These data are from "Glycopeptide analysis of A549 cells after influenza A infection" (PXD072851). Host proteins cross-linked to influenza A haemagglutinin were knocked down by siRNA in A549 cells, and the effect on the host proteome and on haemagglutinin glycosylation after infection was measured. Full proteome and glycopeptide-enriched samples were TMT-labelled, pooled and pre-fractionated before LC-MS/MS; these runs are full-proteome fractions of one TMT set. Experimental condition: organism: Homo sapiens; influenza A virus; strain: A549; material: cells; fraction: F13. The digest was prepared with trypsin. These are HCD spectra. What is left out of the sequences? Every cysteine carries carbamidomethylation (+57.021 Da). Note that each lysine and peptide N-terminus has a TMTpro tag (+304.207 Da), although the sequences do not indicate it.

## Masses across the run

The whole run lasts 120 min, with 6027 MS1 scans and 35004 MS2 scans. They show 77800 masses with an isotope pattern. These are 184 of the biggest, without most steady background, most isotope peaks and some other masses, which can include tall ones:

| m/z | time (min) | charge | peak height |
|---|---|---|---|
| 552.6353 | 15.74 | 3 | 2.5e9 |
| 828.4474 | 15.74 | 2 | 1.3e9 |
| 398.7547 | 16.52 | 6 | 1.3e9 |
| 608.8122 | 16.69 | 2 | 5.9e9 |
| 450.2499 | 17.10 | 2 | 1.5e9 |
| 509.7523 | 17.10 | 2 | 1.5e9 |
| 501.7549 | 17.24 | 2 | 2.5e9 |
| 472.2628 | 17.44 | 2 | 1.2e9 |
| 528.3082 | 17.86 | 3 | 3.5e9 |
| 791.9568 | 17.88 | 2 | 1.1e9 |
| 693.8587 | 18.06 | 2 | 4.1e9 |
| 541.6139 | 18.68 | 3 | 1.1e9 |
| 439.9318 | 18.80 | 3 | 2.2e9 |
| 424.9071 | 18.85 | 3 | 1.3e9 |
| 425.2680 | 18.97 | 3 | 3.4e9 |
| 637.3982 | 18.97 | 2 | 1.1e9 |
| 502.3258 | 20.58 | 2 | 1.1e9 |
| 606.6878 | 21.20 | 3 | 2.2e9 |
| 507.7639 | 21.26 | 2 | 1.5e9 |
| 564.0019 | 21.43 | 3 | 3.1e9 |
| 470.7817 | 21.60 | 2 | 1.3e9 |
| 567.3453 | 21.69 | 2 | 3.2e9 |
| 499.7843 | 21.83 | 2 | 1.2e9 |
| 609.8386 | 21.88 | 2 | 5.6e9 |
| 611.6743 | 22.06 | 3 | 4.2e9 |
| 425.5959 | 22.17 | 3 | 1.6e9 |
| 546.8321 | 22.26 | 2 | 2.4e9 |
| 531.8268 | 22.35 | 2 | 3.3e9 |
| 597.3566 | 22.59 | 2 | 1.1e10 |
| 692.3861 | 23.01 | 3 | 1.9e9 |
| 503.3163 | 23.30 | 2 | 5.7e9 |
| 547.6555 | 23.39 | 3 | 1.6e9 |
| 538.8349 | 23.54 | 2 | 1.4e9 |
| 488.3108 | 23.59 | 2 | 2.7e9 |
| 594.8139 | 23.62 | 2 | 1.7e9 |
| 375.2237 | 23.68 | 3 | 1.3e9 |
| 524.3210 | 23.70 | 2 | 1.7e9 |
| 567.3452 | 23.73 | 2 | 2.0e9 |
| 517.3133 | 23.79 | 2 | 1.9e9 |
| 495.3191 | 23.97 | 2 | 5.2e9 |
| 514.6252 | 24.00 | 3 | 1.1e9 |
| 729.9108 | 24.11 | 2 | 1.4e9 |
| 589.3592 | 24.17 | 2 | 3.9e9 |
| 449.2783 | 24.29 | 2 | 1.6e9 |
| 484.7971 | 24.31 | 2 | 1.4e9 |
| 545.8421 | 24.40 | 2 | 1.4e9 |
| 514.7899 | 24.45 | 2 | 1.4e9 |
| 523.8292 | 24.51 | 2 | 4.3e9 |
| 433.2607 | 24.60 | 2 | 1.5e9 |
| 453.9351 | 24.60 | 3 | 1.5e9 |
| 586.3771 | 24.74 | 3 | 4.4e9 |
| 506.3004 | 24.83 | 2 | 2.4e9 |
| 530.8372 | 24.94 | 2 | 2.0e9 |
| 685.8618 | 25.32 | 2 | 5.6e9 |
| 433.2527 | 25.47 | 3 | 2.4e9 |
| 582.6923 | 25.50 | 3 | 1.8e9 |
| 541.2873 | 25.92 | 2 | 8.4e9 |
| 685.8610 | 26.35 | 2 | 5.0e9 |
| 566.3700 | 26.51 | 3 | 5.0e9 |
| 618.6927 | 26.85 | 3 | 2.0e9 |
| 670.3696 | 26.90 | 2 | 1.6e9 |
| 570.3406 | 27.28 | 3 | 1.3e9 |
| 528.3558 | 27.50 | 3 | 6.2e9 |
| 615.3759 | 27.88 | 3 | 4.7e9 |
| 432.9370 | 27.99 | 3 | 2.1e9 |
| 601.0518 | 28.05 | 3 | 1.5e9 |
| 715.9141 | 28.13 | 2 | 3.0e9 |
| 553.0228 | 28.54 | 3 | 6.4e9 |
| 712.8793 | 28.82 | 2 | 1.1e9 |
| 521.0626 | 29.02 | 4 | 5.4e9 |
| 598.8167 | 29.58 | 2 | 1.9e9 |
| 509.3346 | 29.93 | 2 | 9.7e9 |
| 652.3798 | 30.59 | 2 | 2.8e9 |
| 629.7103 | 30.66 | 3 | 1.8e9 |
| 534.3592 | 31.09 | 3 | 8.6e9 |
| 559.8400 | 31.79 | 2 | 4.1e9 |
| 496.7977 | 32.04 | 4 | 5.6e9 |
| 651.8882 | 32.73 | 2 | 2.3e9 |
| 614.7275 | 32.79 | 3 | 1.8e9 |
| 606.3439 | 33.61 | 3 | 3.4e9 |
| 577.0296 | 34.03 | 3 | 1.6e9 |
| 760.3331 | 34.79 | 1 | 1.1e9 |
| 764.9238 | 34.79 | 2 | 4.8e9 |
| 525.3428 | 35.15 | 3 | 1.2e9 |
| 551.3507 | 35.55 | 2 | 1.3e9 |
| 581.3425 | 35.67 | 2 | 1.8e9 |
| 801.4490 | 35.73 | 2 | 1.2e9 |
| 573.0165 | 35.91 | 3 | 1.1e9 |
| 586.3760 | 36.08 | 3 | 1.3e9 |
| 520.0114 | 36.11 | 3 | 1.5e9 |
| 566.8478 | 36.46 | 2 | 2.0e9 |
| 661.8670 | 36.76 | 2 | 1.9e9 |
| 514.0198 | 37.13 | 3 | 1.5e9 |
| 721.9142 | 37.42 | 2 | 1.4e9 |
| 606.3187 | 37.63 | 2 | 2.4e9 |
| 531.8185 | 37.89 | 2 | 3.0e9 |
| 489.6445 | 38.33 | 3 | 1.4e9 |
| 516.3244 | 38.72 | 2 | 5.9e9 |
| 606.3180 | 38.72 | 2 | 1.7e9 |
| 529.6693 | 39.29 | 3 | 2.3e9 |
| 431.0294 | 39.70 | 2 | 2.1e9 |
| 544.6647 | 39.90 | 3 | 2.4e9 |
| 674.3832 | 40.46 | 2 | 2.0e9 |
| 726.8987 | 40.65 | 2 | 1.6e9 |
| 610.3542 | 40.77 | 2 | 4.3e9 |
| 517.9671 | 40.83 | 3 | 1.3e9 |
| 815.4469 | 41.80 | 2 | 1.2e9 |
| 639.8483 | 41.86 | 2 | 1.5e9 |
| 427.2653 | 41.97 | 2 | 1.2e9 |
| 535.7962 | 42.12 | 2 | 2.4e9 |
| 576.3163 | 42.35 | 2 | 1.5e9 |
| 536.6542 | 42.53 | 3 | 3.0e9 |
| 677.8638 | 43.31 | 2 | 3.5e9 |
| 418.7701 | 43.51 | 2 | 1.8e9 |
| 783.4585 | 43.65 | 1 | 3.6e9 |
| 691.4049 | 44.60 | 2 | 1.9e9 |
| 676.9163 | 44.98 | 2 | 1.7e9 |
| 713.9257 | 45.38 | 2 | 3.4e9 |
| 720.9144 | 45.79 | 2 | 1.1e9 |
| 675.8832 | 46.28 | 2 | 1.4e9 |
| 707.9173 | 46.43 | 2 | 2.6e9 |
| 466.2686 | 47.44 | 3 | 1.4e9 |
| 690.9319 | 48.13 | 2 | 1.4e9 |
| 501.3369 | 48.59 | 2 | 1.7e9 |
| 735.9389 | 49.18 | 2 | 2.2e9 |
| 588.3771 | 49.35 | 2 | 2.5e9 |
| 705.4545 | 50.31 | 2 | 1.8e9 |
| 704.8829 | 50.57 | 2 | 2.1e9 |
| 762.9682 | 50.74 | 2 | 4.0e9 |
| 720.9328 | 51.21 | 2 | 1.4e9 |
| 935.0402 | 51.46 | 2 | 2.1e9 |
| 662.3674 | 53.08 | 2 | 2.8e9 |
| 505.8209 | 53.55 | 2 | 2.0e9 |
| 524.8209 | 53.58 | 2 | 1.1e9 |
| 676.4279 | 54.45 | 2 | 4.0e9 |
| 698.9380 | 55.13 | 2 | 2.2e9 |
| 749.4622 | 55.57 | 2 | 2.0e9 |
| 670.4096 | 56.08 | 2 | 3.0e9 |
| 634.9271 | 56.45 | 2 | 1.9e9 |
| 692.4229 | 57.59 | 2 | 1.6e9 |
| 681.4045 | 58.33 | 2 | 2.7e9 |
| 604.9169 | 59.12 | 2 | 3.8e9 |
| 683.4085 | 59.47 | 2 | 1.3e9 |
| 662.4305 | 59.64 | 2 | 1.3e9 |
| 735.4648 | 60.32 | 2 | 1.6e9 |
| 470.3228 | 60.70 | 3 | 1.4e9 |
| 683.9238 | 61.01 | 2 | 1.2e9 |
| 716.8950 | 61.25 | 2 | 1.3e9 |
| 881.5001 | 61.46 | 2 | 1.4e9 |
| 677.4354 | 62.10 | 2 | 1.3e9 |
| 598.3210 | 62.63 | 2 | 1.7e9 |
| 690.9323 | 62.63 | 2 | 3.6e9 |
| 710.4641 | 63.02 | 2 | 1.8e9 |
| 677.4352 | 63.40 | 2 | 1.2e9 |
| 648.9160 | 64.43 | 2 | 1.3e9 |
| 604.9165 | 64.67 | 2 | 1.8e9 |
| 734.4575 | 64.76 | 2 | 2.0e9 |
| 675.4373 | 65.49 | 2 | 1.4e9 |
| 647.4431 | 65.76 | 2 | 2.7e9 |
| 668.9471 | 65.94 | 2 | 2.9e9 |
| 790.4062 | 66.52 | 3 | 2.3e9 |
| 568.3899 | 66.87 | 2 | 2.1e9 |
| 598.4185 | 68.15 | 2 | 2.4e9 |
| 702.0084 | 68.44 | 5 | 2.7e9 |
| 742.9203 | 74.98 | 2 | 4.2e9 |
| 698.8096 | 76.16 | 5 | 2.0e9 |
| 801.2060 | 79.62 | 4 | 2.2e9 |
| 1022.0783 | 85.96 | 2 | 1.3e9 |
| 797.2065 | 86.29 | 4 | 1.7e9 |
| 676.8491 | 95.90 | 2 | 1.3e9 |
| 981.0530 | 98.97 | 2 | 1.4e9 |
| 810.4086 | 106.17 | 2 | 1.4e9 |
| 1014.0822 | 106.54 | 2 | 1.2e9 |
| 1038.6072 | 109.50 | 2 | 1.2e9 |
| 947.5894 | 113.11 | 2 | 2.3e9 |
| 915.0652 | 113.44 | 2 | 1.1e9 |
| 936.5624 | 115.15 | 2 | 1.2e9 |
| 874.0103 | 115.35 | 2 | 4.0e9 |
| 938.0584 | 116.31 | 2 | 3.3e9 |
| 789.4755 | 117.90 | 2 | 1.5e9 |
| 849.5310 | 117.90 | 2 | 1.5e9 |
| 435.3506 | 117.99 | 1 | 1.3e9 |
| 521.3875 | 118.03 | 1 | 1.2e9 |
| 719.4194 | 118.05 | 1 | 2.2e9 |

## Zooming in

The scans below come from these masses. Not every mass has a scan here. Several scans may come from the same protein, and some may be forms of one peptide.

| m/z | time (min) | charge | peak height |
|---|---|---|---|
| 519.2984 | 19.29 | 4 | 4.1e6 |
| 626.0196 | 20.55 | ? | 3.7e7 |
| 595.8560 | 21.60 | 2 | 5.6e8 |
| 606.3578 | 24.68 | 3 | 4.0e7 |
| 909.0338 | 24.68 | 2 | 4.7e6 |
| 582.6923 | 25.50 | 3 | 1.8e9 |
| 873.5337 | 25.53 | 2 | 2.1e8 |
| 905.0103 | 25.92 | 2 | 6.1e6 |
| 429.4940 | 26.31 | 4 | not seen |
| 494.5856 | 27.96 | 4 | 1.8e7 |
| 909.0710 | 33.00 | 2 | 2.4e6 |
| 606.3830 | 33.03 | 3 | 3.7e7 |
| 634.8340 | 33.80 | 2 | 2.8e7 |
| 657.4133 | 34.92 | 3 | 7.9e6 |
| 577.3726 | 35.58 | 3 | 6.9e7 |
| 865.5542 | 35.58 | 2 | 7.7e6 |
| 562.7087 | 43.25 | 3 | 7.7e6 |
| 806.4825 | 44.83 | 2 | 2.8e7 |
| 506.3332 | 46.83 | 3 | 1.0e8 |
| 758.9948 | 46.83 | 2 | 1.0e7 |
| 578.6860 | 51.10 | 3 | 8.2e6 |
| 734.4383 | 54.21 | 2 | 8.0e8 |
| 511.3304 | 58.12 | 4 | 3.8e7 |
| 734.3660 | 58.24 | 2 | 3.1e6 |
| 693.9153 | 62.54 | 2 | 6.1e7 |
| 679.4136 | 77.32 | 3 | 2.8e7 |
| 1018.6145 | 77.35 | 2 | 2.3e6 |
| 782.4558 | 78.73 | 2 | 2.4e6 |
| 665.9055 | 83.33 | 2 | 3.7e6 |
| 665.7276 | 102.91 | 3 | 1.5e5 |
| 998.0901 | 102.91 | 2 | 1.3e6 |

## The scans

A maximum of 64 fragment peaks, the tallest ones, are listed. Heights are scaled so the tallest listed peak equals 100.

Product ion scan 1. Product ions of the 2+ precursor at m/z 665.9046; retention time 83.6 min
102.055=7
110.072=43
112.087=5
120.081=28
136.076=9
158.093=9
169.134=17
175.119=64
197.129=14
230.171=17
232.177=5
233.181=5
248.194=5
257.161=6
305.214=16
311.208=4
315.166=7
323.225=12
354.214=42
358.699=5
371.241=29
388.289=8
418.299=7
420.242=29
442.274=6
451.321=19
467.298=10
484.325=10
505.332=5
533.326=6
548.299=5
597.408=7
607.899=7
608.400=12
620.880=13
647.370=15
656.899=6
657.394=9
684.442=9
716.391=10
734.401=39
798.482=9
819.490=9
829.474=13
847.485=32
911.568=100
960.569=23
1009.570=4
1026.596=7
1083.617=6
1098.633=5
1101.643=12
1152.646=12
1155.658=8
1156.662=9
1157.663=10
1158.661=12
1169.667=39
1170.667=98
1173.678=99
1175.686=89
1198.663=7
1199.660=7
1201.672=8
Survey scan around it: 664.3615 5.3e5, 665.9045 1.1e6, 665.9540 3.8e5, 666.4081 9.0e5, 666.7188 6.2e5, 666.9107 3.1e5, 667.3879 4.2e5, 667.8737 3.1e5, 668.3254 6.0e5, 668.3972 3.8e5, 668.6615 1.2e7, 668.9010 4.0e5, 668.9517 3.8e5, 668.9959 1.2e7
Potential peptides:
#1 DLNSILPVR | 99%
From: Poly(A) RNA polymerase GLD2 (TENT2, Q6PIY7)
Matched peaks: 112.087 [immonium R-NH3] | 158.093 [y1-NH3] | 169.134 [internal PV-CO] | 175.119 [y1] | 197.129 [internal PV] | 257.161 [y2-NH3] | 305.214 [whole tag] | 315.166 [internal LNS] | 354.214 [y3-NH3] | 371.241 [y3] | 420.242 [b1] | 467.298 [y4-NH3] | 484.325 [y4] | 505.332 [a2] | 533.326 [b2] | 597.408 [y5] | 647.370 [b3] | 656.899 [precursor-H2O 2+] | 657.394 [precursor-NH3 2+] | 684.442 [y6] | 716.391 [b4-H2O] | 734.401 [b4] | 798.482 [y7] | 819.490 [a5] | 829.474 [b5-H2O] | 847.485 [b5] | 911.568 [y8] | 960.569 [b6]

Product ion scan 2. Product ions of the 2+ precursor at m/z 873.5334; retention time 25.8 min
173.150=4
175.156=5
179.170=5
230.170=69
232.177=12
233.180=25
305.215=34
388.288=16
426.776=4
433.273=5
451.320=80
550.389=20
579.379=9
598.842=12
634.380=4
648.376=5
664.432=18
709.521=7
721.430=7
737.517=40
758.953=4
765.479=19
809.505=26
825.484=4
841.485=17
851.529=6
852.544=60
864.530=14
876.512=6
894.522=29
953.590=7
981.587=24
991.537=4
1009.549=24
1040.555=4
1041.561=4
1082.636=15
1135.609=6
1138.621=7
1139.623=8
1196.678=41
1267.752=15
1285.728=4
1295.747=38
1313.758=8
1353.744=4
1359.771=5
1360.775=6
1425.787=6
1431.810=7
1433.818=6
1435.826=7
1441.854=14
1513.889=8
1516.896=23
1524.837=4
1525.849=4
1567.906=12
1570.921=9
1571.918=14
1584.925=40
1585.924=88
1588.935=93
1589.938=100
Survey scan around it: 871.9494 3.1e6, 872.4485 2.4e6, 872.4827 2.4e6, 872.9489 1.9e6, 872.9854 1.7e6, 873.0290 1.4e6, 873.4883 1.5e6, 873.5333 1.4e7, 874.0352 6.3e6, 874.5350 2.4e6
Potential peptides:
#1 KDETNVK | 99%
From: Heterogeneous nuclear ribonucleoproteins C1/C2 (HNRNPC, P07910)
Matched peaks: 305.215 [whole tag] | 451.320 [y1] | 550.389 [y2] | 598.842 [b5 2+] | 648.376 [b6 2+] | 664.432 [y3] | 709.521 [a1] | 737.517 [b1] | 765.479 [y4] | 852.544 [b2] | 864.530 [precursor-H2O 2+] | 876.512 [y5-H2O] | 894.522 [y5] | 953.590 [a3] | 981.587 [b3] | 991.537 [y6-H2O] | 1009.549 [y6] | 1082.636 [b4] | 1196.678 [b5] | 1267.752 [a6] | 1295.747 [b6]

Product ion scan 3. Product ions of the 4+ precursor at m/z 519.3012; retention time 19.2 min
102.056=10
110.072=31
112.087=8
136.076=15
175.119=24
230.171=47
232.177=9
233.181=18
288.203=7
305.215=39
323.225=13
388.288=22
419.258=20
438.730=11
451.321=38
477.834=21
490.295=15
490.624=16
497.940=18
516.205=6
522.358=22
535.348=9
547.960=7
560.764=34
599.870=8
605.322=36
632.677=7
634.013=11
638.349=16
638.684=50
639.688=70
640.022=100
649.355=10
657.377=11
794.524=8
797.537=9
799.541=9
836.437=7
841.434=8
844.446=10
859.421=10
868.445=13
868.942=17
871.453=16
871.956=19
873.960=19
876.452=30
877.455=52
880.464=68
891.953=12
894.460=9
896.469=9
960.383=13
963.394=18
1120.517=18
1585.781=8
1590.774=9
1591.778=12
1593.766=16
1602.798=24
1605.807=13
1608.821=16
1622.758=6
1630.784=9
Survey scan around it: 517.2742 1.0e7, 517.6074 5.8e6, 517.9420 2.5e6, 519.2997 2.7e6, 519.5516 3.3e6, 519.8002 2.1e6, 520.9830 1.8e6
Potential peptides:
#1 NADRDEDKAK | 99%
From: Phosphorylase b kinase regulatory subunit alpha, skeletal muscle isoform (PHKA1, P46020) (or a close relative)
Matched peaks: 102.056 [immonium E] | 112.087 [immonium R-NH3] | 305.215 [whole tag] | 419.258 [b1] | 438.730 [b5 2+] | 451.321 [y1] | 477.834 [y3 2+] | 490.295 [b2] | 490.624 [y7 3+] | 516.205 [internal DRDE] | 522.358 [y2] | 535.348 [y4 2+] | 560.764 [b7 2+] | 599.870 [y5 2+] | 605.322 [b3] | 657.377 [y6 2+] | 859.421 [b5-NH3] | 876.452 [b5] | 1120.517 [b7]

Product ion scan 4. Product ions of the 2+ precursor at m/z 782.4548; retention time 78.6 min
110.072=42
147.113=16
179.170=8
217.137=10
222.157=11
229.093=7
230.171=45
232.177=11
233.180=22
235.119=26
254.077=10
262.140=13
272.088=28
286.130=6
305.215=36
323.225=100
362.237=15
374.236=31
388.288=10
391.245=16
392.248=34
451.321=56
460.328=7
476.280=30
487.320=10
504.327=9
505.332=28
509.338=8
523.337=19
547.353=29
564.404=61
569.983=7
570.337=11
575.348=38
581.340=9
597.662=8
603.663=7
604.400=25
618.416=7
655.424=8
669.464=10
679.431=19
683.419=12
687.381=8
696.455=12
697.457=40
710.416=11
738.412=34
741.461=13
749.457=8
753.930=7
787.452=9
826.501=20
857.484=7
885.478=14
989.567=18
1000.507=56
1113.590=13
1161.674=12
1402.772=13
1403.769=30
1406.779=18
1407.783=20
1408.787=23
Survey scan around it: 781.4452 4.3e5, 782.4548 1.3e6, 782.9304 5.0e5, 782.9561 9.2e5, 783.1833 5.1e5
Potential peptides:
#1 GNVYFDLK | 99%
From: Probable cysteine--tRNA ligase, mitochondrial (CARS2, Q9HA77)
Matched peaks: 305.215 [whole tag] | 362.237 [b1] | 451.321 [y1] | 476.280 [b2] | 547.353 [a3] | 564.404 [y2] | 575.348 [b3] | 679.431 [y3] | 710.416 [a4] | 738.412 [b4] | 826.501 [y4] | 857.484 [a5] | 885.478 [b5] | 989.567 [y5] | 1000.507 [b6] | 1113.590 [b7]

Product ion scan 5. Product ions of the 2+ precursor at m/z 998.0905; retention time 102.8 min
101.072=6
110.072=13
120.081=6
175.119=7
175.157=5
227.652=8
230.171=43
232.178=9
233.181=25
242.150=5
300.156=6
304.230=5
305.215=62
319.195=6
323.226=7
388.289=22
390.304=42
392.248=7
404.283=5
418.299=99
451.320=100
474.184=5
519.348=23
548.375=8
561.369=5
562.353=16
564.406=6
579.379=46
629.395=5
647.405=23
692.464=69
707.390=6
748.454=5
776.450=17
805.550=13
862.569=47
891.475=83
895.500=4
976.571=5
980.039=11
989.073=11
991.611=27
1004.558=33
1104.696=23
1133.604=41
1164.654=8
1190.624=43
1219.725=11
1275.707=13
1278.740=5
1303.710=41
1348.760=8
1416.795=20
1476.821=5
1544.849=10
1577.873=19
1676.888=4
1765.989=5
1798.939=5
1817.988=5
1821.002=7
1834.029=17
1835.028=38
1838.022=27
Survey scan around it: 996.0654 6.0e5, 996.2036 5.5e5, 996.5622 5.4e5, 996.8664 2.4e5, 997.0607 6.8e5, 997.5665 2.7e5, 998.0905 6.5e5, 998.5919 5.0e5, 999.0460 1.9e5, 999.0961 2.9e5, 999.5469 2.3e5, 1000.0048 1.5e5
Potential peptides:
#1 ITQEDIEGILQK | 99%
From: Pseudouridylate synthase TRUB1 (TRUB1, Q8WWH5)
Matched peaks: 101.072 [immonium Q] | 242.150 [internal LQ] | 300.156 [internal IEG] | 305.215 [whole tag] | 390.304 [a1] | 418.299 [b1] | 451.320 [y1] | 474.184 [internal TQED] | 519.348 [b2] | 561.369 [y2-H2O] | 562.353 [y2-NH3] | 579.379 [y2] | 629.395 [b3-H2O] | 647.405 [b3] | 692.464 [y3] | 748.454 [a4] | 776.450 [b4] | 805.550 [y4] | 862.569 [y5] | 891.475 [b5] | 976.571 [a6] | 989.073 [precursor-H2O 2+] | 991.611 [y6] | 1004.558 [b6] | 1104.696 [y7] | 1133.604 [b7] | 1190.624 [b8] | 1219.725 [y8] | 1275.707 [a9] | 1303.710 [b9] | 1348.760 [y9] | 1416.795 [b10] | 1476.821 [y10] | 1544.849 [b11] | 1577.873 [y11]

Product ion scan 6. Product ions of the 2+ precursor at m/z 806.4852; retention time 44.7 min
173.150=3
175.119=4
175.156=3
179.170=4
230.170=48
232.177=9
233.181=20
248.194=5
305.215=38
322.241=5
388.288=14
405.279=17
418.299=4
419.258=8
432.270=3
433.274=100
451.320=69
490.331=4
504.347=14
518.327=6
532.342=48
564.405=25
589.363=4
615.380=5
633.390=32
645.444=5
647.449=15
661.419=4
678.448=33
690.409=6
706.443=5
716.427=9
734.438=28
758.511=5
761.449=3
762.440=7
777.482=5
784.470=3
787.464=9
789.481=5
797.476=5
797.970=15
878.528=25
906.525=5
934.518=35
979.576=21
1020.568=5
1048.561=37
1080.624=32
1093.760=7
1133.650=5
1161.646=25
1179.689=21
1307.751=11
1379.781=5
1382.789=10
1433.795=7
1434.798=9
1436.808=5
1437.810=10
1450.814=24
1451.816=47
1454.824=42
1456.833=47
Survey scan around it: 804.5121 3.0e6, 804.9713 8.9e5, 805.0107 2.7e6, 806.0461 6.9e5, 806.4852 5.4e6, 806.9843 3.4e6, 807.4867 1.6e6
Potential peptides:
#1 QVTTAENLK | 99%
From: Origin recognition complex subunit 5 (ORC5, O43913)
Matched peaks: 305.215 [whole tag] | 405.279 [a1] | 433.274 [b1] | 451.320 [y1] | 504.347 [a2] | 532.342 [b2] | 564.405 [y2] | 615.380 [b3-H2O] | 633.390 [b3] | 661.419 [y3-NH3] | 678.448 [y3] | 706.443 [a4] | 716.427 [b4-H2O] | 734.438 [b4] | 787.464 [b5-H2O] | 789.481 [y4-H2O] | 797.476 [precursor-H2O 2+] | 797.970 [precursor-NH3 2+] | 878.528 [y5] | 906.525 [a6] | 934.518 [b6] | 979.576 [y6] | 1020.568 [a7] | 1048.561 [b7] | 1080.624 [y7] | 1133.650 [a8] | 1161.646 [b8] | 1179.689 [y8]

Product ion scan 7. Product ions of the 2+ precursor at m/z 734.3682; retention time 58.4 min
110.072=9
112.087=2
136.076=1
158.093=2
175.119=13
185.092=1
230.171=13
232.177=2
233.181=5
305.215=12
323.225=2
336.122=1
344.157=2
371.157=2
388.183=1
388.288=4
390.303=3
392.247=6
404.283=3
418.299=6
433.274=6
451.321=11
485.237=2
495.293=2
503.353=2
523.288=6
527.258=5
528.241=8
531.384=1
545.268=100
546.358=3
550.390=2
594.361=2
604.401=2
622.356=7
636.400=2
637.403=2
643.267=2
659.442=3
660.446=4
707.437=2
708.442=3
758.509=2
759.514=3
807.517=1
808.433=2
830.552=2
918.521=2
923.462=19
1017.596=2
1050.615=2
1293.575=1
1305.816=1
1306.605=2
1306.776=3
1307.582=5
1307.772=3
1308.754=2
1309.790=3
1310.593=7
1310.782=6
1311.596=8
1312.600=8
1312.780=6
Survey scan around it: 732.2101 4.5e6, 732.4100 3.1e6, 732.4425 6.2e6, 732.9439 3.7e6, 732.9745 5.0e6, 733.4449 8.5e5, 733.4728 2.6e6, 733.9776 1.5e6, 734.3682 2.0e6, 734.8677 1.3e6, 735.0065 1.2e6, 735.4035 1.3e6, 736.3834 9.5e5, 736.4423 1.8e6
Potential peptides:
#1 SMVWDPSGER | 99%
From: Aladin (AAAS, Q9NRG9)
Matched peaks: 112.087 [immonium R-NH3] | 158.093 [y1-NH3] | 175.119 [y1] | 185.092 [internal PS] | 305.215 [whole tag] | 344.157 [y3-NH3] | 371.157 [internal PSGE] | 392.247 [b1] | 495.293 [a2] | 523.288 [b2] | 527.258 [y5-H2O] | 528.241 [y5-NH3] | 545.268 [y5] | 594.361 [a3] | 622.356 [b3] | 643.267 [y6-NH3] | 808.433 [b4] | 923.462 [b5]

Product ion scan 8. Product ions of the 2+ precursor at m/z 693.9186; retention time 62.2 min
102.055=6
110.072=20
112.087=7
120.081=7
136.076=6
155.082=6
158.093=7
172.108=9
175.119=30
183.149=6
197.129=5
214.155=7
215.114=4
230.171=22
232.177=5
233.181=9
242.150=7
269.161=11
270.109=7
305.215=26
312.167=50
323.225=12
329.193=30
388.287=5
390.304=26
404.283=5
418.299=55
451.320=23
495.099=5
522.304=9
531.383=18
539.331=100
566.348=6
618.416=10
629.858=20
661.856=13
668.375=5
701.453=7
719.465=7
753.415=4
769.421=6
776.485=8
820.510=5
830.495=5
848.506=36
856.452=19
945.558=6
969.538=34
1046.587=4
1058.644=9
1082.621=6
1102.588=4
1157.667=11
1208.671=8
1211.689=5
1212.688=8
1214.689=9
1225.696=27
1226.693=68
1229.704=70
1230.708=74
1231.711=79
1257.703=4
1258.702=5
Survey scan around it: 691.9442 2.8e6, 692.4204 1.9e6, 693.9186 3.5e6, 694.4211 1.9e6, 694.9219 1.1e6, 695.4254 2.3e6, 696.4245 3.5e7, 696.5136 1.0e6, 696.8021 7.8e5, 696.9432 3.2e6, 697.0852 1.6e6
Potential peptides:
#1 IISTEPLPGR | 99%
From: La-related protein 7 (LARP7, Q4G0J3)
Matched peaks: 102.055 [immonium E] | 112.087 [immonium R-NH3] | 155.082 [internal PG] | 158.093 [y1-NH3] | 175.119 [y1] | 215.114 [y2-NH3] | 305.215 [whole tag] | 312.167 [y3-NH3] | 329.193 [y3] | 390.304 [a1] | 418.299 [b1] | 522.304 [y5-NH3] | 531.383 [b2] | 539.331 [y5] | 618.416 [b3] | 668.375 [y6] | 701.453 [b4-H2O] | 719.465 [b4] | 769.421 [y7] | 820.510 [a5] | 830.495 [b5-H2O] | 848.506 [b5] | 856.452 [y8] | 945.558 [b6] | 969.538 [y9] | 1058.644 [b7]

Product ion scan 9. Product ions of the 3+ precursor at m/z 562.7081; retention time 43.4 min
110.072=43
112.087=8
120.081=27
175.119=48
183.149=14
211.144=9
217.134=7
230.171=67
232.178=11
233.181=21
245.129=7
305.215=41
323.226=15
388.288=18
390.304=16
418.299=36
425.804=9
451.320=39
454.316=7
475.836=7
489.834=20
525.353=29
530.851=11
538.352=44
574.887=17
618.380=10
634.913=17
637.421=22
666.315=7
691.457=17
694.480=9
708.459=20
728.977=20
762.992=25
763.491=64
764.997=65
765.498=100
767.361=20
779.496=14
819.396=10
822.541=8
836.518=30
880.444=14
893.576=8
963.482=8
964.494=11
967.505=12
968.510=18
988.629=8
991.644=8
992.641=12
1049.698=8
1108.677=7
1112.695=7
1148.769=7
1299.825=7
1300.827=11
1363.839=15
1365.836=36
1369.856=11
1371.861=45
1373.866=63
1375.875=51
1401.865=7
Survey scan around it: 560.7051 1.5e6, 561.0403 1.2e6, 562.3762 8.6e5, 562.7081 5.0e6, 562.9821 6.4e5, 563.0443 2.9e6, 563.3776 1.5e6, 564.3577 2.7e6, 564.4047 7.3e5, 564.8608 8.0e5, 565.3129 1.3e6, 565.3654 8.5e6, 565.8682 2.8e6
Potential peptides:
#1 LKGAAVSK | 99%
From: Polypeptide N-acetylgalactosaminyltransferase 1 (GALNT1, Q10472)
Matched peaks: 305.215 [whole tag] | 390.304 [a1] | 418.299 [b1] | 425.804 [b2 2+] | 451.320 [y1] | 454.316 [b3 2+] | 489.834 [b4 2+] | 525.353 [b5 2+] | 538.352 [y2] | 574.887 [b6 2+] | 634.913 [y7 2+] | 637.421 [y3] | 708.459 [y4] | 779.496 [y5] | 836.518 [y6] | 1049.698 [b5] | 1148.769 [b6]

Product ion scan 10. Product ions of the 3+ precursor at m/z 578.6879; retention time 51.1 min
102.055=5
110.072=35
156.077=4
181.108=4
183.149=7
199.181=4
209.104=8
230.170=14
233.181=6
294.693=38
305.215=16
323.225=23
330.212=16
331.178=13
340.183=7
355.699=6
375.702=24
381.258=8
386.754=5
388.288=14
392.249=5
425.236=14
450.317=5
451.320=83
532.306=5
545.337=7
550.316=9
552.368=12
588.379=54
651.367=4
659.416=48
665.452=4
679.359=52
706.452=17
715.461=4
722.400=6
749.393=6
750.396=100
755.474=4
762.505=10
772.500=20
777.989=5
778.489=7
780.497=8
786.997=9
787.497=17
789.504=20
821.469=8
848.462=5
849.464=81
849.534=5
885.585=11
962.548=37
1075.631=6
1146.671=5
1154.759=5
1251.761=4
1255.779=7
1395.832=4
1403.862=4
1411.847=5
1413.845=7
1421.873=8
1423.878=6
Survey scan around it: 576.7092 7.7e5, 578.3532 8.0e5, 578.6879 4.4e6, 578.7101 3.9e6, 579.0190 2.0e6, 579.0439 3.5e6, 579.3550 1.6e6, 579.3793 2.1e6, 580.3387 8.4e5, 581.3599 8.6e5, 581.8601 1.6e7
Potential peptides:
#1 SGTEAVLIAHK | 99%
From: Kinetochore-associated protein 1 (KNTC1, P50748)
Matched peaks: 102.055 [immonium E] | 110.072 [immonium H] | 181.108 [internal AH-CO] | 209.104 [internal AH] | 294.693 [y2 2+] | 305.215 [whole tag] | 330.212 [y3 2+] | 386.754 [y4 2+] | 392.249 [b1] | 451.320 [y1] | 532.306 [b3-H2O] | 550.316 [b3] | 588.379 [y2] | 651.367 [a4] | 659.416 [y3] | 679.359 [b4] | 722.400 [a5] | 750.396 [b5] | 755.474 [y4-NH3] | 772.500 [y4] | 821.469 [a6] | 849.464 [b6] | 885.585 [y5] | 962.548 [b7] | 1075.631 [b8] | 1146.671 [b9]

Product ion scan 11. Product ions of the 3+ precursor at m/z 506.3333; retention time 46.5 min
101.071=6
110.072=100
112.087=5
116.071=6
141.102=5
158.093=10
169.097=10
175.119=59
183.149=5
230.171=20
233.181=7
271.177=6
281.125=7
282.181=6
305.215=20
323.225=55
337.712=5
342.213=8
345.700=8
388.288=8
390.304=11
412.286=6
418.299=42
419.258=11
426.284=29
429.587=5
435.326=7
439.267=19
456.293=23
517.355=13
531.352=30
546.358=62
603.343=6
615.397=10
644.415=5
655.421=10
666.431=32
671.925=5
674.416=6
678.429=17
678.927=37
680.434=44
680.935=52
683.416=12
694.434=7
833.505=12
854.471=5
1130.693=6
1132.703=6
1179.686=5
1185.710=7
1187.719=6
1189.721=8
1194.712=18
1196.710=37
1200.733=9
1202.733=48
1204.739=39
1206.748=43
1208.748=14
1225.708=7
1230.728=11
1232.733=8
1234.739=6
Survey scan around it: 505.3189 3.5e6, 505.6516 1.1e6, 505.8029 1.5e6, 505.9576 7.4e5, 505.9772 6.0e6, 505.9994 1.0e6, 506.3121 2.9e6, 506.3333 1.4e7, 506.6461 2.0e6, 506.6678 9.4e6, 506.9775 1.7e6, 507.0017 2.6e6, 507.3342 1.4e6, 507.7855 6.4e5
Potential peptides:
#1 NKPIPALR | 98%
From: La-related protein 7 (LARP7, Q4G0J3)
Matched peaks: 112.087 [immonium R-NH3] | 158.093 [y1-NH3] | 175.119 [y1] | 271.177 [y2-NH3] | 282.181 [internal IPA] | 305.215 [whole tag] | 342.213 [y3-NH3] | 419.258 [b1] | 426.284 [b2 2+] | 439.267 [y4-NH3] | 456.293 [y4] | 531.352 [b4 2+] | 615.397 [b6 2+] | 666.431 [y6]

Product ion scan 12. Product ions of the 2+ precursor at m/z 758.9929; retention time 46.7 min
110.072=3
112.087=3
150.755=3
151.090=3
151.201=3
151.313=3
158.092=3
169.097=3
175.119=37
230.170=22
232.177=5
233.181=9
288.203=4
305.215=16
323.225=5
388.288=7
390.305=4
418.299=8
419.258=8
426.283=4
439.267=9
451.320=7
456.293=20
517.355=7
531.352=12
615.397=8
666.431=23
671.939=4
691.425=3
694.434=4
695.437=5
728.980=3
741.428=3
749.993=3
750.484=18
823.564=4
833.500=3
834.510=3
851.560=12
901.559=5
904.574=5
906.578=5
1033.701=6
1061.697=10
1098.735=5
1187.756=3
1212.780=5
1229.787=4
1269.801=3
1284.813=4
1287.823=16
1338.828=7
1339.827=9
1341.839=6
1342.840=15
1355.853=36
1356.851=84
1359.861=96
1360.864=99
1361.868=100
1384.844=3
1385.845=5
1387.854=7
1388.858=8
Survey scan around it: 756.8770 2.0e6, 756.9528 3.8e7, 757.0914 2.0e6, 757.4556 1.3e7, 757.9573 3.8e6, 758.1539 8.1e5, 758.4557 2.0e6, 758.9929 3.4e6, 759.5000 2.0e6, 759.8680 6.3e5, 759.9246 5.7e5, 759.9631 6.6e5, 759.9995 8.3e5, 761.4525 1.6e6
The same neutral mass as scan 11, in a different charge state and at about the same time. Shared peaks include scan 11's b1, b4 2+, b6 2+, y1, y4 and y6.
Potential peptides:
#1 NKPIPALR | 95%
From: La-related protein 7 (LARP7, Q4G0J3)
Matched peaks: 112.087 [immonium R-NH3] | 158.092 [y1-NH3] | 175.119 [y1] | 288.203 [y2] | 305.215 [whole tag] | 419.258 [b1] | 439.267 [y4-NH3] | 456.293 [y4] | 531.352 [b4 2+] | 615.397 [b6 2+] | 666.431 [y6] | 671.939 [b7 2+] | 749.993 [precursor-H2O 2+] | 750.484 [precursor-NH3 2+] | 823.564 [a2] | 851.560 [b2] | 1033.701 [a4] | 1061.697 [b4] | 1098.735 [y7] | 1229.787 [b6]

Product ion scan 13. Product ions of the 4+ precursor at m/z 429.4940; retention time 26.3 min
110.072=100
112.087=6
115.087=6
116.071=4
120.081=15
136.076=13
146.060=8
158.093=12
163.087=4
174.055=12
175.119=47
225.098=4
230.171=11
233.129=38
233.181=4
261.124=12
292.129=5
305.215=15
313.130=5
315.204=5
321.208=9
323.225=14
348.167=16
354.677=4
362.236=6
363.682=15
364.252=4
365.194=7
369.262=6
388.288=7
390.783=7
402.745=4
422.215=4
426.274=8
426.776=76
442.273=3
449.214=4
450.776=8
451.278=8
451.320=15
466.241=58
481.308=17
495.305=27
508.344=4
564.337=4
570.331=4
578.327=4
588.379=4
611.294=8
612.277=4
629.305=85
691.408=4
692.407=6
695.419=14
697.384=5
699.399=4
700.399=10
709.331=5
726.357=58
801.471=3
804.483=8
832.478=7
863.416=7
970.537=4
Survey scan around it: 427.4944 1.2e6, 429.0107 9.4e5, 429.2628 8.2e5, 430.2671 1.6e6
Potential peptides:
#1 KDHPYTW[Trp->Kynurenin]R | 90%
From: Protein phosphatase methylesterase 1 (PPME1, Q9Y570)
Matched peaks: 110.072 [immonium H] | 112.087 [immonium R-NH3] | 136.076 [immonium Y] | 158.093 [y1-NH3] | 175.119 [y1] | 233.129 [internal PY-CO] | 261.124 [internal PY] | 292.129 [internal TW[Trp->Kynurenin]] | 305.215 [whole tag] | 348.167 [y2-NH3] | 354.677 [y5-H2O 2+] | 363.682 [y5 2+] | 365.194 [y2] | 369.262 [b1 2+] | 426.776 [b2 2+] | 449.214 [y3-NH3] | 466.241 [y3] | 495.305 [b3 2+] | 611.294 [y4-H2O] | 612.277 [y4-NH3] | 629.305 [y4] | 709.331 [y5-NH3] | 726.357 [y5] | 863.416 [y6]

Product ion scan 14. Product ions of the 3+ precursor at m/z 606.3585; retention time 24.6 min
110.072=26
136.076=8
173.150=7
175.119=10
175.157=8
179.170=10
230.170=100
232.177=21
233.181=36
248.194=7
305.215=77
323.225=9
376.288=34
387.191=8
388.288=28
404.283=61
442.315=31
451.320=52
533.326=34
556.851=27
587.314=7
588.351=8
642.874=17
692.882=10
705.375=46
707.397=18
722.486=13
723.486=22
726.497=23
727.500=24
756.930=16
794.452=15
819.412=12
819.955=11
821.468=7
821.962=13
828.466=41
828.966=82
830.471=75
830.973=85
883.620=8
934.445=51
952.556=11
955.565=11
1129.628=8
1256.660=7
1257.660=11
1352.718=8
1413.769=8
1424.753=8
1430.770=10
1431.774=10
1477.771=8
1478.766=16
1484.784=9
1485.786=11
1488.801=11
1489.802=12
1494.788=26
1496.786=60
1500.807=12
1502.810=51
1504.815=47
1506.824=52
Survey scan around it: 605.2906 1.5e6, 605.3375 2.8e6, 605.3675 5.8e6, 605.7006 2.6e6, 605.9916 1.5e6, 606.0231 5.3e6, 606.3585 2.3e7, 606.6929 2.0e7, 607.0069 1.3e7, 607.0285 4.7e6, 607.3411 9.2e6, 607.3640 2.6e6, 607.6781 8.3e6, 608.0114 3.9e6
Potential peptides:
#1 VEGDNDKK | 99%
From: RNA-binding protein FXR2 (FXR2, P51116)
Matched peaks: 305.215 [whole tag] | 376.288 [a1] | 404.283 [b1] | 442.315 [y2 2+] | 451.320 [y1] | 533.326 [b2] | 556.851 [y4 2+] | 642.874 [y6 2+] | 705.375 [b4] | 707.397 [y7 2+] | 819.412 [b5] | 883.620 [y2] | 934.445 [b6]

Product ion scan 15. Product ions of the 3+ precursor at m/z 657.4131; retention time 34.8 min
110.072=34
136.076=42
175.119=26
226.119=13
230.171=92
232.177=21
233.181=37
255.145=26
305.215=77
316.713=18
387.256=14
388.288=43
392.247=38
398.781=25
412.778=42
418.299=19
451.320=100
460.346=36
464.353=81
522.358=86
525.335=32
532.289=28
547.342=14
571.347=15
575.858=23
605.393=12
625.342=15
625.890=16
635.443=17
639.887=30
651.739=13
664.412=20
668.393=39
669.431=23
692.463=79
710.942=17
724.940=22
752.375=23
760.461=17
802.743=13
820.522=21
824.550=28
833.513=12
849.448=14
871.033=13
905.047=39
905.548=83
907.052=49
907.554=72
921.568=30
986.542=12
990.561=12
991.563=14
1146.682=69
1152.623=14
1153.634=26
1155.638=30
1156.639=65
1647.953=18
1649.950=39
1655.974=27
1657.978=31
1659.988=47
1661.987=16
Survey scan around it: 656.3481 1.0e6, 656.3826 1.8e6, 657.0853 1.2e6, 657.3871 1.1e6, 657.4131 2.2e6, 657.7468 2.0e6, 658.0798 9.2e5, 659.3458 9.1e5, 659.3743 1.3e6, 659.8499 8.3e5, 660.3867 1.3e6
Potential peptides:
#1 SKPQTQGLAK | 99%
From: Proto-oncogene tyrosine-protein kinase Src (SRC, P12931)
Matched peaks: 305.215 [whole tag] | 392.247 [b1] | 412.778 [b2 2+] | 451.320 [y1] | 522.358 [y2] | 525.335 [b4 2+] | 575.858 [b5 2+] | 635.443 [y3] | 639.887 [b6 2+] | 651.739 [precursor-NH3 3+] | 668.393 [b7 2+] | 692.463 [y4] | 724.940 [b8 2+] | 760.461 [b9 2+] | 820.522 [y5] | 824.550 [b2] | 921.568 [y6] | 1146.682 [y8]

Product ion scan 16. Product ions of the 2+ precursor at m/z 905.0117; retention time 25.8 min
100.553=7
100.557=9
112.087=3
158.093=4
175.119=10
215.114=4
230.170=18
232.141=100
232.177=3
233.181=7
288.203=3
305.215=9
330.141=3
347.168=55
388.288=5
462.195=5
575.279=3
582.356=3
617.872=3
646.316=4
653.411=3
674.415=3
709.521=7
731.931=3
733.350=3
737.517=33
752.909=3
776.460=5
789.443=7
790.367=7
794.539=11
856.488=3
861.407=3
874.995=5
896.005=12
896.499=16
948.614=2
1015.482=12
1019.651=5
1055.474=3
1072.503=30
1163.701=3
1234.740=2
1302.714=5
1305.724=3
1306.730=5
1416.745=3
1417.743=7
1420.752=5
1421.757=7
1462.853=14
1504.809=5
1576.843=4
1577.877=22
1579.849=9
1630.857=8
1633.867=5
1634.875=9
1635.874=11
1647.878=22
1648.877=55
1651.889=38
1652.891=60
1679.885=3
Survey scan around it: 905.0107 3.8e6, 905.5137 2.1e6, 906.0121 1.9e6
Potential peptides:
#1 KGPGAGSALDDGR | 99%
From: AP-2 complex subunit alpha-1 (AP2A1, O95782)
Matched peaks: 112.087 [immonium R-NH3] | 158.093 [y1-NH3] | 175.119 [y1] | 215.114 [y2-NH3] | 232.141 [y2] | 305.215 [whole tag] | 330.141 [y3-NH3] | 347.168 [y3] | 462.195 [y4] | 575.279 [y5] | 582.356 [b7 2+] | 617.872 [b8 2+] | 646.316 [y6] | 674.415 [b9 2+] | 709.521 [a1] | 731.931 [b10 2+] | 733.350 [y7] | 737.517 [b1] | 789.443 [b11 2+] | 790.367 [y8] | 794.539 [b2] | 861.407 [y9] | 896.005 [precursor-H2O 2+] | 896.499 [precursor-NH3 2+] | 948.614 [b4] | 1015.482 [y11] | 1019.651 [b5] | 1055.474 [y12-NH3] | 1072.503 [y12] | 1163.701 [b7] | 1234.740 [b8] | 1462.853 [b10] | 1577.877 [b11]

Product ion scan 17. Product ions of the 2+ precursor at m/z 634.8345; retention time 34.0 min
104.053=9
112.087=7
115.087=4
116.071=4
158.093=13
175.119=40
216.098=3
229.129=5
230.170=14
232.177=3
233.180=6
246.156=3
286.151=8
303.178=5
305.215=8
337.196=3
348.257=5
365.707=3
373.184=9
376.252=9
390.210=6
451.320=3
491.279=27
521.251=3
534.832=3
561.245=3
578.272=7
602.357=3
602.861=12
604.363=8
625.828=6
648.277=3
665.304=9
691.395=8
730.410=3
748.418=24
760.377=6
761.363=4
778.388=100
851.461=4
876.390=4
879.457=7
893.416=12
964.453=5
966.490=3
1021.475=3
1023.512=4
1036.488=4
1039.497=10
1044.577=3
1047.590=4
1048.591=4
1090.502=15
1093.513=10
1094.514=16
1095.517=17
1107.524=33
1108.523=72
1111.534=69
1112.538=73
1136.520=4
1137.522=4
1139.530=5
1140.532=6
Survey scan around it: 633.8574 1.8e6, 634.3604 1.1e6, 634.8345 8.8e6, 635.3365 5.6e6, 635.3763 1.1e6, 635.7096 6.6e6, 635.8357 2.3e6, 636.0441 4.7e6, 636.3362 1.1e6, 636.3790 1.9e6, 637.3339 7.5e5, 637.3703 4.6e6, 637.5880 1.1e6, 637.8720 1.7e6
Potential peptides:
#1 ADLSGMSGAR | 99%
From: Leukocyte elastase inhibitor (SERPINB1, P30740)
Matched peaks: 104.053 [immonium M] | 112.087 [immonium R-NH3] | 158.093 [y1-NH3] | 175.119 [y1] | 216.098 [internal SGA] | 229.129 [y2-NH3] | 246.156 [y2] | 286.151 [y3-NH3] | 303.178 [y3] | 305.215 [whole tag] | 348.257 [a1] | 373.184 [y4-NH3] | 376.252 [b1] | 390.210 [y4] | 491.279 [b2] | 521.251 [y5] | 561.245 [y6-NH3] | 578.272 [y6] | 604.363 [b3] | 625.828 [precursor-H2O 2+] | 648.277 [y7-NH3] | 665.304 [y7] | 691.395 [b4] | 730.410 [b5-H2O] | 748.418 [b5] | 760.377 [y8-H2O] | 761.363 [y8-NH3] | 778.388 [y8] | 851.461 [a6] | 876.390 [y9-NH3] | 879.457 [b6] | 893.416 [y9] | 966.490 [b7] | 1023.512 [b8]

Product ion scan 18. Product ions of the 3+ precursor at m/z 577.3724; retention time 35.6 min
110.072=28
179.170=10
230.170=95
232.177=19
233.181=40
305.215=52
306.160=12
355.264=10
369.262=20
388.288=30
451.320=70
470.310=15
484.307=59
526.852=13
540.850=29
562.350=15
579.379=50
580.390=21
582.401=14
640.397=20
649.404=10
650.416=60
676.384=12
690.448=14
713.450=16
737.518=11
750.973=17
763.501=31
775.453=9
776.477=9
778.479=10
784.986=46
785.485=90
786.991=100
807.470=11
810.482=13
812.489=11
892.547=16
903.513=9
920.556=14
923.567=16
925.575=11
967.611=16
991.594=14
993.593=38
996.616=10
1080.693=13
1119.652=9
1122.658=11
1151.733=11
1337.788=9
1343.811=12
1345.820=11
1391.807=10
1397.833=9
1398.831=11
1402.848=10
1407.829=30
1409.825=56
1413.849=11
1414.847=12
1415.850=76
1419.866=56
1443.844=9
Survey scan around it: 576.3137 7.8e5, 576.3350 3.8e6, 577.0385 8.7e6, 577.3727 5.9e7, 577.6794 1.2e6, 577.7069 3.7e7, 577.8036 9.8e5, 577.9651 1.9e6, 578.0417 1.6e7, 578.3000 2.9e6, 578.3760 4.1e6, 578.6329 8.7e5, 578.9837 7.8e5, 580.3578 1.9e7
Potential peptides:
#1 KTELAQK | 99%
From: IST1 homolog (IST1, P53990) (or a close relative)
Matched peaks: 305.215 [whole tag] | 369.262 [b1 2+] | 451.320 [y1] | 484.307 [b3 2+] | 540.850 [b4 2+] | 562.350 [y2-NH3] | 579.379 [y2] | 640.397 [b6 2+] | 650.416 [y3] | 737.518 [b1] | 763.501 [y4] | 892.547 [y5] | 967.611 [b3] | 993.593 [y6] | 1080.693 [b4] | 1151.733 [b5]

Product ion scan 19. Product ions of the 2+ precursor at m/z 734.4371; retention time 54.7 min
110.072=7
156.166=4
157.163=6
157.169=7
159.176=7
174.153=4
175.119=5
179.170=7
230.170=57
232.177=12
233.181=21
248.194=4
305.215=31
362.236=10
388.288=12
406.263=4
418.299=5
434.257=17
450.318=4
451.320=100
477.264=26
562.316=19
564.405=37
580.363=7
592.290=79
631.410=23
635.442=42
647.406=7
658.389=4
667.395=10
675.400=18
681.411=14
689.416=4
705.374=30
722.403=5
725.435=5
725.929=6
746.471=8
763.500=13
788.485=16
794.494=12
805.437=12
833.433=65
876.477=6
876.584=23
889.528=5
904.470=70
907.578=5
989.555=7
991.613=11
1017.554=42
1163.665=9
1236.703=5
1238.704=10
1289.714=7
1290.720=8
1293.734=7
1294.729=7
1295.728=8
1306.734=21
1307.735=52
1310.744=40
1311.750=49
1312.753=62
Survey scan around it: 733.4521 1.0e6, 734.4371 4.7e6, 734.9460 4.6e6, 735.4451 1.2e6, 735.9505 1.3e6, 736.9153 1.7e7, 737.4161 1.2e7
Potential peptides:
#1 GDDLQAIK | 99%
From: Heterogeneous nuclear ribonucleoproteins C1/C2 (HNRNPC, P07910) (or a close relative)
Matched peaks: 305.215 [whole tag] | 362.236 [b1] | 451.320 [y1] | 477.264 [b2] | 564.405 [y2] | 592.290 [b3] | 635.442 [y3] | 705.374 [b4] | 725.435 [precursor-H2O 2+] | 725.929 [precursor-NH3 2+] | 746.471 [y4-NH3] | 763.500 [y4] | 805.437 [a5] | 833.433 [b5] | 876.477 [a6] | 876.584 [y5] | 904.470 [b6] | 989.555 [a7] | 991.613 [y6] | 1017.554 [b7]

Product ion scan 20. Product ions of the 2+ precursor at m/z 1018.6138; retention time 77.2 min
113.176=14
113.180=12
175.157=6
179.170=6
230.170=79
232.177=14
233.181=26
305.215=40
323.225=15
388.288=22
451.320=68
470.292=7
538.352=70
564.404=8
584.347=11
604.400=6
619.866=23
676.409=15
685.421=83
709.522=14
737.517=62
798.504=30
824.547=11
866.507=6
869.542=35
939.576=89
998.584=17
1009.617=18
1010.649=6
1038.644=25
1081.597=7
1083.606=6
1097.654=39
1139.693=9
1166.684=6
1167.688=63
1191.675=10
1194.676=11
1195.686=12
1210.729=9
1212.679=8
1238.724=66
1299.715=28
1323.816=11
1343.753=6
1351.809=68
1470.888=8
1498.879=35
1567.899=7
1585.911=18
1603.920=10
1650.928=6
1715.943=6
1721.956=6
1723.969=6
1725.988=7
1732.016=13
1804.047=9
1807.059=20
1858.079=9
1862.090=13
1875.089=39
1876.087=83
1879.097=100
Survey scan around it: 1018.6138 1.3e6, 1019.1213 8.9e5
Potential peptides:
#1 KSDVEAIFSK | 99%
From: Heterogeneous nuclear ribonucleoproteins C1/C2 (HNRNPC, P07910) (or a close relative)
Matched peaks: 305.215 [whole tag] | 451.320 [y1] | 538.352 [y2] | 584.347 [b5 2+] | 619.866 [b6 2+] | 676.409 [b7 2+] | 685.421 [y3] | 709.522 [a1] | 737.517 [b1] | 798.504 [y4] | 824.547 [b2] | 869.542 [y5] | 939.576 [b3] | 998.584 [y6] | 1009.617 [precursor-H2O 2+] | 1010.649 [a4] | 1038.644 [b4] | 1097.654 [y7] | 1139.693 [a5] | 1167.688 [b5] | 1194.676 [y8-H2O] | 1195.686 [y8-H2O iso1] | 1210.729 [a6] | 1212.679 [y8] | 1238.724 [b6] | 1299.715 [y9] | 1323.816 [a7] | 1351.809 [b7] | 1470.888 [a8] | 1498.879 [b8] | 1567.899 [b9-H2O] | 1585.911 [b9]

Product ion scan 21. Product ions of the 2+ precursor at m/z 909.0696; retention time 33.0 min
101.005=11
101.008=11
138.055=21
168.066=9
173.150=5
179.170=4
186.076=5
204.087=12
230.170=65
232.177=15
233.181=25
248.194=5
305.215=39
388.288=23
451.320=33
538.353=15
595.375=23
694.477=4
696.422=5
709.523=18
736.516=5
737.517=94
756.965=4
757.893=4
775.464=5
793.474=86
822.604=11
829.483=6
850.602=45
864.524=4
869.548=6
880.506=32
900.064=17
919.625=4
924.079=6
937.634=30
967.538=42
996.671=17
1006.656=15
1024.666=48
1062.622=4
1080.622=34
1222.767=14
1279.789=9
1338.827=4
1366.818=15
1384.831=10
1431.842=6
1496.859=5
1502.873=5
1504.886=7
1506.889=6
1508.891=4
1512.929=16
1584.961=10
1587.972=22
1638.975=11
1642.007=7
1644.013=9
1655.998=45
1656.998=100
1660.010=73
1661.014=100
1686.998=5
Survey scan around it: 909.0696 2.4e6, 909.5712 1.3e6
Potential peptides:
#1 KISSPTGSK | 99%
From: Prohibitin-2 (PHB2, Q99623)
Matched peaks: 305.215 [whole tag] | 451.320 [y1] | 538.353 [y2] | 595.375 [y3] | 696.422 [y4] | 709.523 [a1] | 737.517 [b1] | 775.464 [y5-H2O] | 793.474 [y5] | 822.604 [a2] | 850.602 [b2] | 880.506 [y6] | 900.064 [precursor-H2O 2+] | 919.625 [b3-H2O] | 937.634 [b3] | 967.538 [y7] | 996.671 [a4] | 1006.656 [b4-H2O] | 1024.666 [b4] | 1062.622 [y8-H2O] | 1080.622 [y8] | 1222.767 [b6] | 1279.789 [b7] | 1338.827 [a8] | 1366.818 [b8]

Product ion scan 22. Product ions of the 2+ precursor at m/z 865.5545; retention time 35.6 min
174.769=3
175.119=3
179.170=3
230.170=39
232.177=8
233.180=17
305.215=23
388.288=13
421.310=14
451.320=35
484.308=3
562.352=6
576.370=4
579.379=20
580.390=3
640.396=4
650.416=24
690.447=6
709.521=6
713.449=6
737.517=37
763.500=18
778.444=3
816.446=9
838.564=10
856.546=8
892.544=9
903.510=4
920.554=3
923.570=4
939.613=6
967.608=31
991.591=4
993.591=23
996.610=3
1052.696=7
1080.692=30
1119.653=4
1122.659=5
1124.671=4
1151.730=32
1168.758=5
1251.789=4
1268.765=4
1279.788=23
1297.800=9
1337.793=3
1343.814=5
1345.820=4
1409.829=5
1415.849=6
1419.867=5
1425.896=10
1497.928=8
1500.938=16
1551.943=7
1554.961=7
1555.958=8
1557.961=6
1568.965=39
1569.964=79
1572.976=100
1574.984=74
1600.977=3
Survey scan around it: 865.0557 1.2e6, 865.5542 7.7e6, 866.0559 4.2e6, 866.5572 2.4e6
The same neutral mass as scan 18, at another charge and at about the same time. The peaks in common include that scan's b5, b6 2+, y1, y2, y3, y4, y5 and y6.
Potential peptides:
#1 KTELAQK | 99%
From: IST1 homolog (IST1, P53990) (or a close relative)
Matched peaks: 305.215 [whole tag] | 451.320 [y1] | 562.352 [y2-NH3] | 576.370 [b5 2+] | 579.379 [y2] | 640.396 [b6 2+] | 650.416 [y3] | 709.521 [a1] | 737.517 [b1] | 763.500 [y4] | 838.564 [b2] | 856.546 [precursor-H2O 2+] | 892.544 [y5] | 939.613 [a3] | 967.608 [b3] | 993.591 [y6] | 1052.696 [a4] | 1080.692 [b4] | 1151.730 [b5] | 1251.789 [a6] | 1279.788 [b6]

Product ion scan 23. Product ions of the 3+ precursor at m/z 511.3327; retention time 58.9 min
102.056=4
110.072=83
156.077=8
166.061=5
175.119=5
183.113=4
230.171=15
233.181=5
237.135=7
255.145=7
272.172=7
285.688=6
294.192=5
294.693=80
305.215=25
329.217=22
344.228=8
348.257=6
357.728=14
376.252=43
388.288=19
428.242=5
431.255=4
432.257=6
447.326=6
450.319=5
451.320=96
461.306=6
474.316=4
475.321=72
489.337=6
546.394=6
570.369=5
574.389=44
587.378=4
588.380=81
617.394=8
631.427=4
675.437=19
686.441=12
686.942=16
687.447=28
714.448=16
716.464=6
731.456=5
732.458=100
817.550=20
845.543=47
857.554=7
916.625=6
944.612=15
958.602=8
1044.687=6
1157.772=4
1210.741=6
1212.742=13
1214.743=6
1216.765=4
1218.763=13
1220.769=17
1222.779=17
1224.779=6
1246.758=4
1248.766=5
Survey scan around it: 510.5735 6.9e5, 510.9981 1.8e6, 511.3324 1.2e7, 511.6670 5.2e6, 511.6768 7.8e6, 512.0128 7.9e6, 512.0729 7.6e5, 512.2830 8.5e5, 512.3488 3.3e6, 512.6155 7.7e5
Potential peptides:
#1 AVVTGLVHK | 99%
From: Malonate--CoA ligase ACSF3, mitochondrial (ACSF3, Q4G176)
Matched peaks: 110.072 [immonium H] | 237.135 [internal VH] | 294.693 [y2 2+] | 305.215 [whole tag] | 344.228 [y3 2+] | 348.257 [a1] | 376.252 [b1] | 447.326 [a2] | 451.320 [y1] | 475.321 [b2] | 546.394 [a3] | 570.369 [y2-H2O] | 574.389 [b3] | 588.380 [y2] | 675.437 [b4] | 687.447 [y3] | 714.448 [b5-H2O] | 732.458 [b5] | 817.550 [a6] | 845.543 [b6] | 857.554 [y5] | 944.612 [b7] | 958.602 [y6]
Probable second peptide in the scan: ALQVLKPR/3 at m/z 511.68, with 175.119 [y1] | 272.172 [y2] | 489.337 [b2] | 617.394 [b3] | 716.464 [b4] | 916.625 [y5] | 1044.687 [y6] | 1157.772 [y7]

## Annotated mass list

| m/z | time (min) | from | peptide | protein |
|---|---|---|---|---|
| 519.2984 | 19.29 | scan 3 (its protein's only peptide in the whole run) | NADRDEDKAK | PHKA1 (or a close relative) (rests on one peptide) |
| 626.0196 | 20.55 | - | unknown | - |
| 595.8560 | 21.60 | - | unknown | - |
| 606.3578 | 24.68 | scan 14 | VEGDNDKK | FXR2 |
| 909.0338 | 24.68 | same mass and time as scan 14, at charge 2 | VEGDNDKK | FXR2 |
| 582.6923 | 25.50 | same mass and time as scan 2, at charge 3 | KDETNVK | HNRNPC |
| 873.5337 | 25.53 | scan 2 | KDETNVK | HNRNPC |
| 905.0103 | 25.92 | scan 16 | KGPGAGSALDDGR | AP2A1 |
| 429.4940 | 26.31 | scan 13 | KDHPYTW[Trp->Kynurenin]R | PPME1 |
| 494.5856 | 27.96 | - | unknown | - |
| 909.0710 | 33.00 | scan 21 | KISSPTGSK | PHB2 |
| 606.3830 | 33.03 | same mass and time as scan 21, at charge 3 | KISSPTGSK | PHB2 |
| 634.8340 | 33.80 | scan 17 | ADLSGMSGAR | SERPINB1 |
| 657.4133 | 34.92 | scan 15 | SKPQTQGLAK | SRC |
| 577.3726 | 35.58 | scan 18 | KTELAQK | IST1 (or a close relative) |
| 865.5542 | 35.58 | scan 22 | KTELAQK | IST1 (or a close relative) |
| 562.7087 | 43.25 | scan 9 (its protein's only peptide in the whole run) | LKGAAVSK | GALNT1 (rests on one peptide) |
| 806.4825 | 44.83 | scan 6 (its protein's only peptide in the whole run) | QVTTAENLK | ORC5 (rests on one peptide) |
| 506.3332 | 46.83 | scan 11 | NKPIPALR | LARP7 |
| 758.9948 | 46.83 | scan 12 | NKPIPALR | LARP7 |
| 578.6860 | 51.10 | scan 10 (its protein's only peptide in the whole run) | SGTEAVLIAHK | KNTC1 (rests on one peptide) |
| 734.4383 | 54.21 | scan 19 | GDDLQAIK | HNRNPC (or a close relative) |
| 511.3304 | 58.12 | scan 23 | AVVTGLVHK | ACSF3 |
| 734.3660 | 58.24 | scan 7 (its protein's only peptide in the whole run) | SMVWDPSGER | AAAS (rests on one peptide) |
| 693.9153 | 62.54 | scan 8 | IISTEPLPGR | LARP7 |
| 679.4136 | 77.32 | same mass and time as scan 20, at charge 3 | KSDVEAIFSK | HNRNPC (or a close relative) |
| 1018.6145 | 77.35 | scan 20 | KSDVEAIFSK | HNRNPC (or a close relative) |
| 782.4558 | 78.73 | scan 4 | GNVYFDLK | CARS2 |
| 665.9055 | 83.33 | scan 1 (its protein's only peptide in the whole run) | DLNSILPVR | TENT2 (rests on one peptide) |
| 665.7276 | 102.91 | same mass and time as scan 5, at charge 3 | ITQEDIEGILQK | TRUB1 |
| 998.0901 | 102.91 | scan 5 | ITQEDIEGILQK | TRUB1 |

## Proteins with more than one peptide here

- Scans 2, 19 and 20: 3 peptides of Heterogeneous nuclear ribonucleoproteins C1/C2 (HNRNPC, P07910). These scans cover residues 30-39, 190-197 and 244-250 of its 306 residues. 2 of the peptides could also come from a close relative.
- Scans 8, 11 and 12: 2 peptides of La-related protein 7 (LARP7, Q4G0J3). These scans cover residues 206-213 and 459-468 of its 582 residues.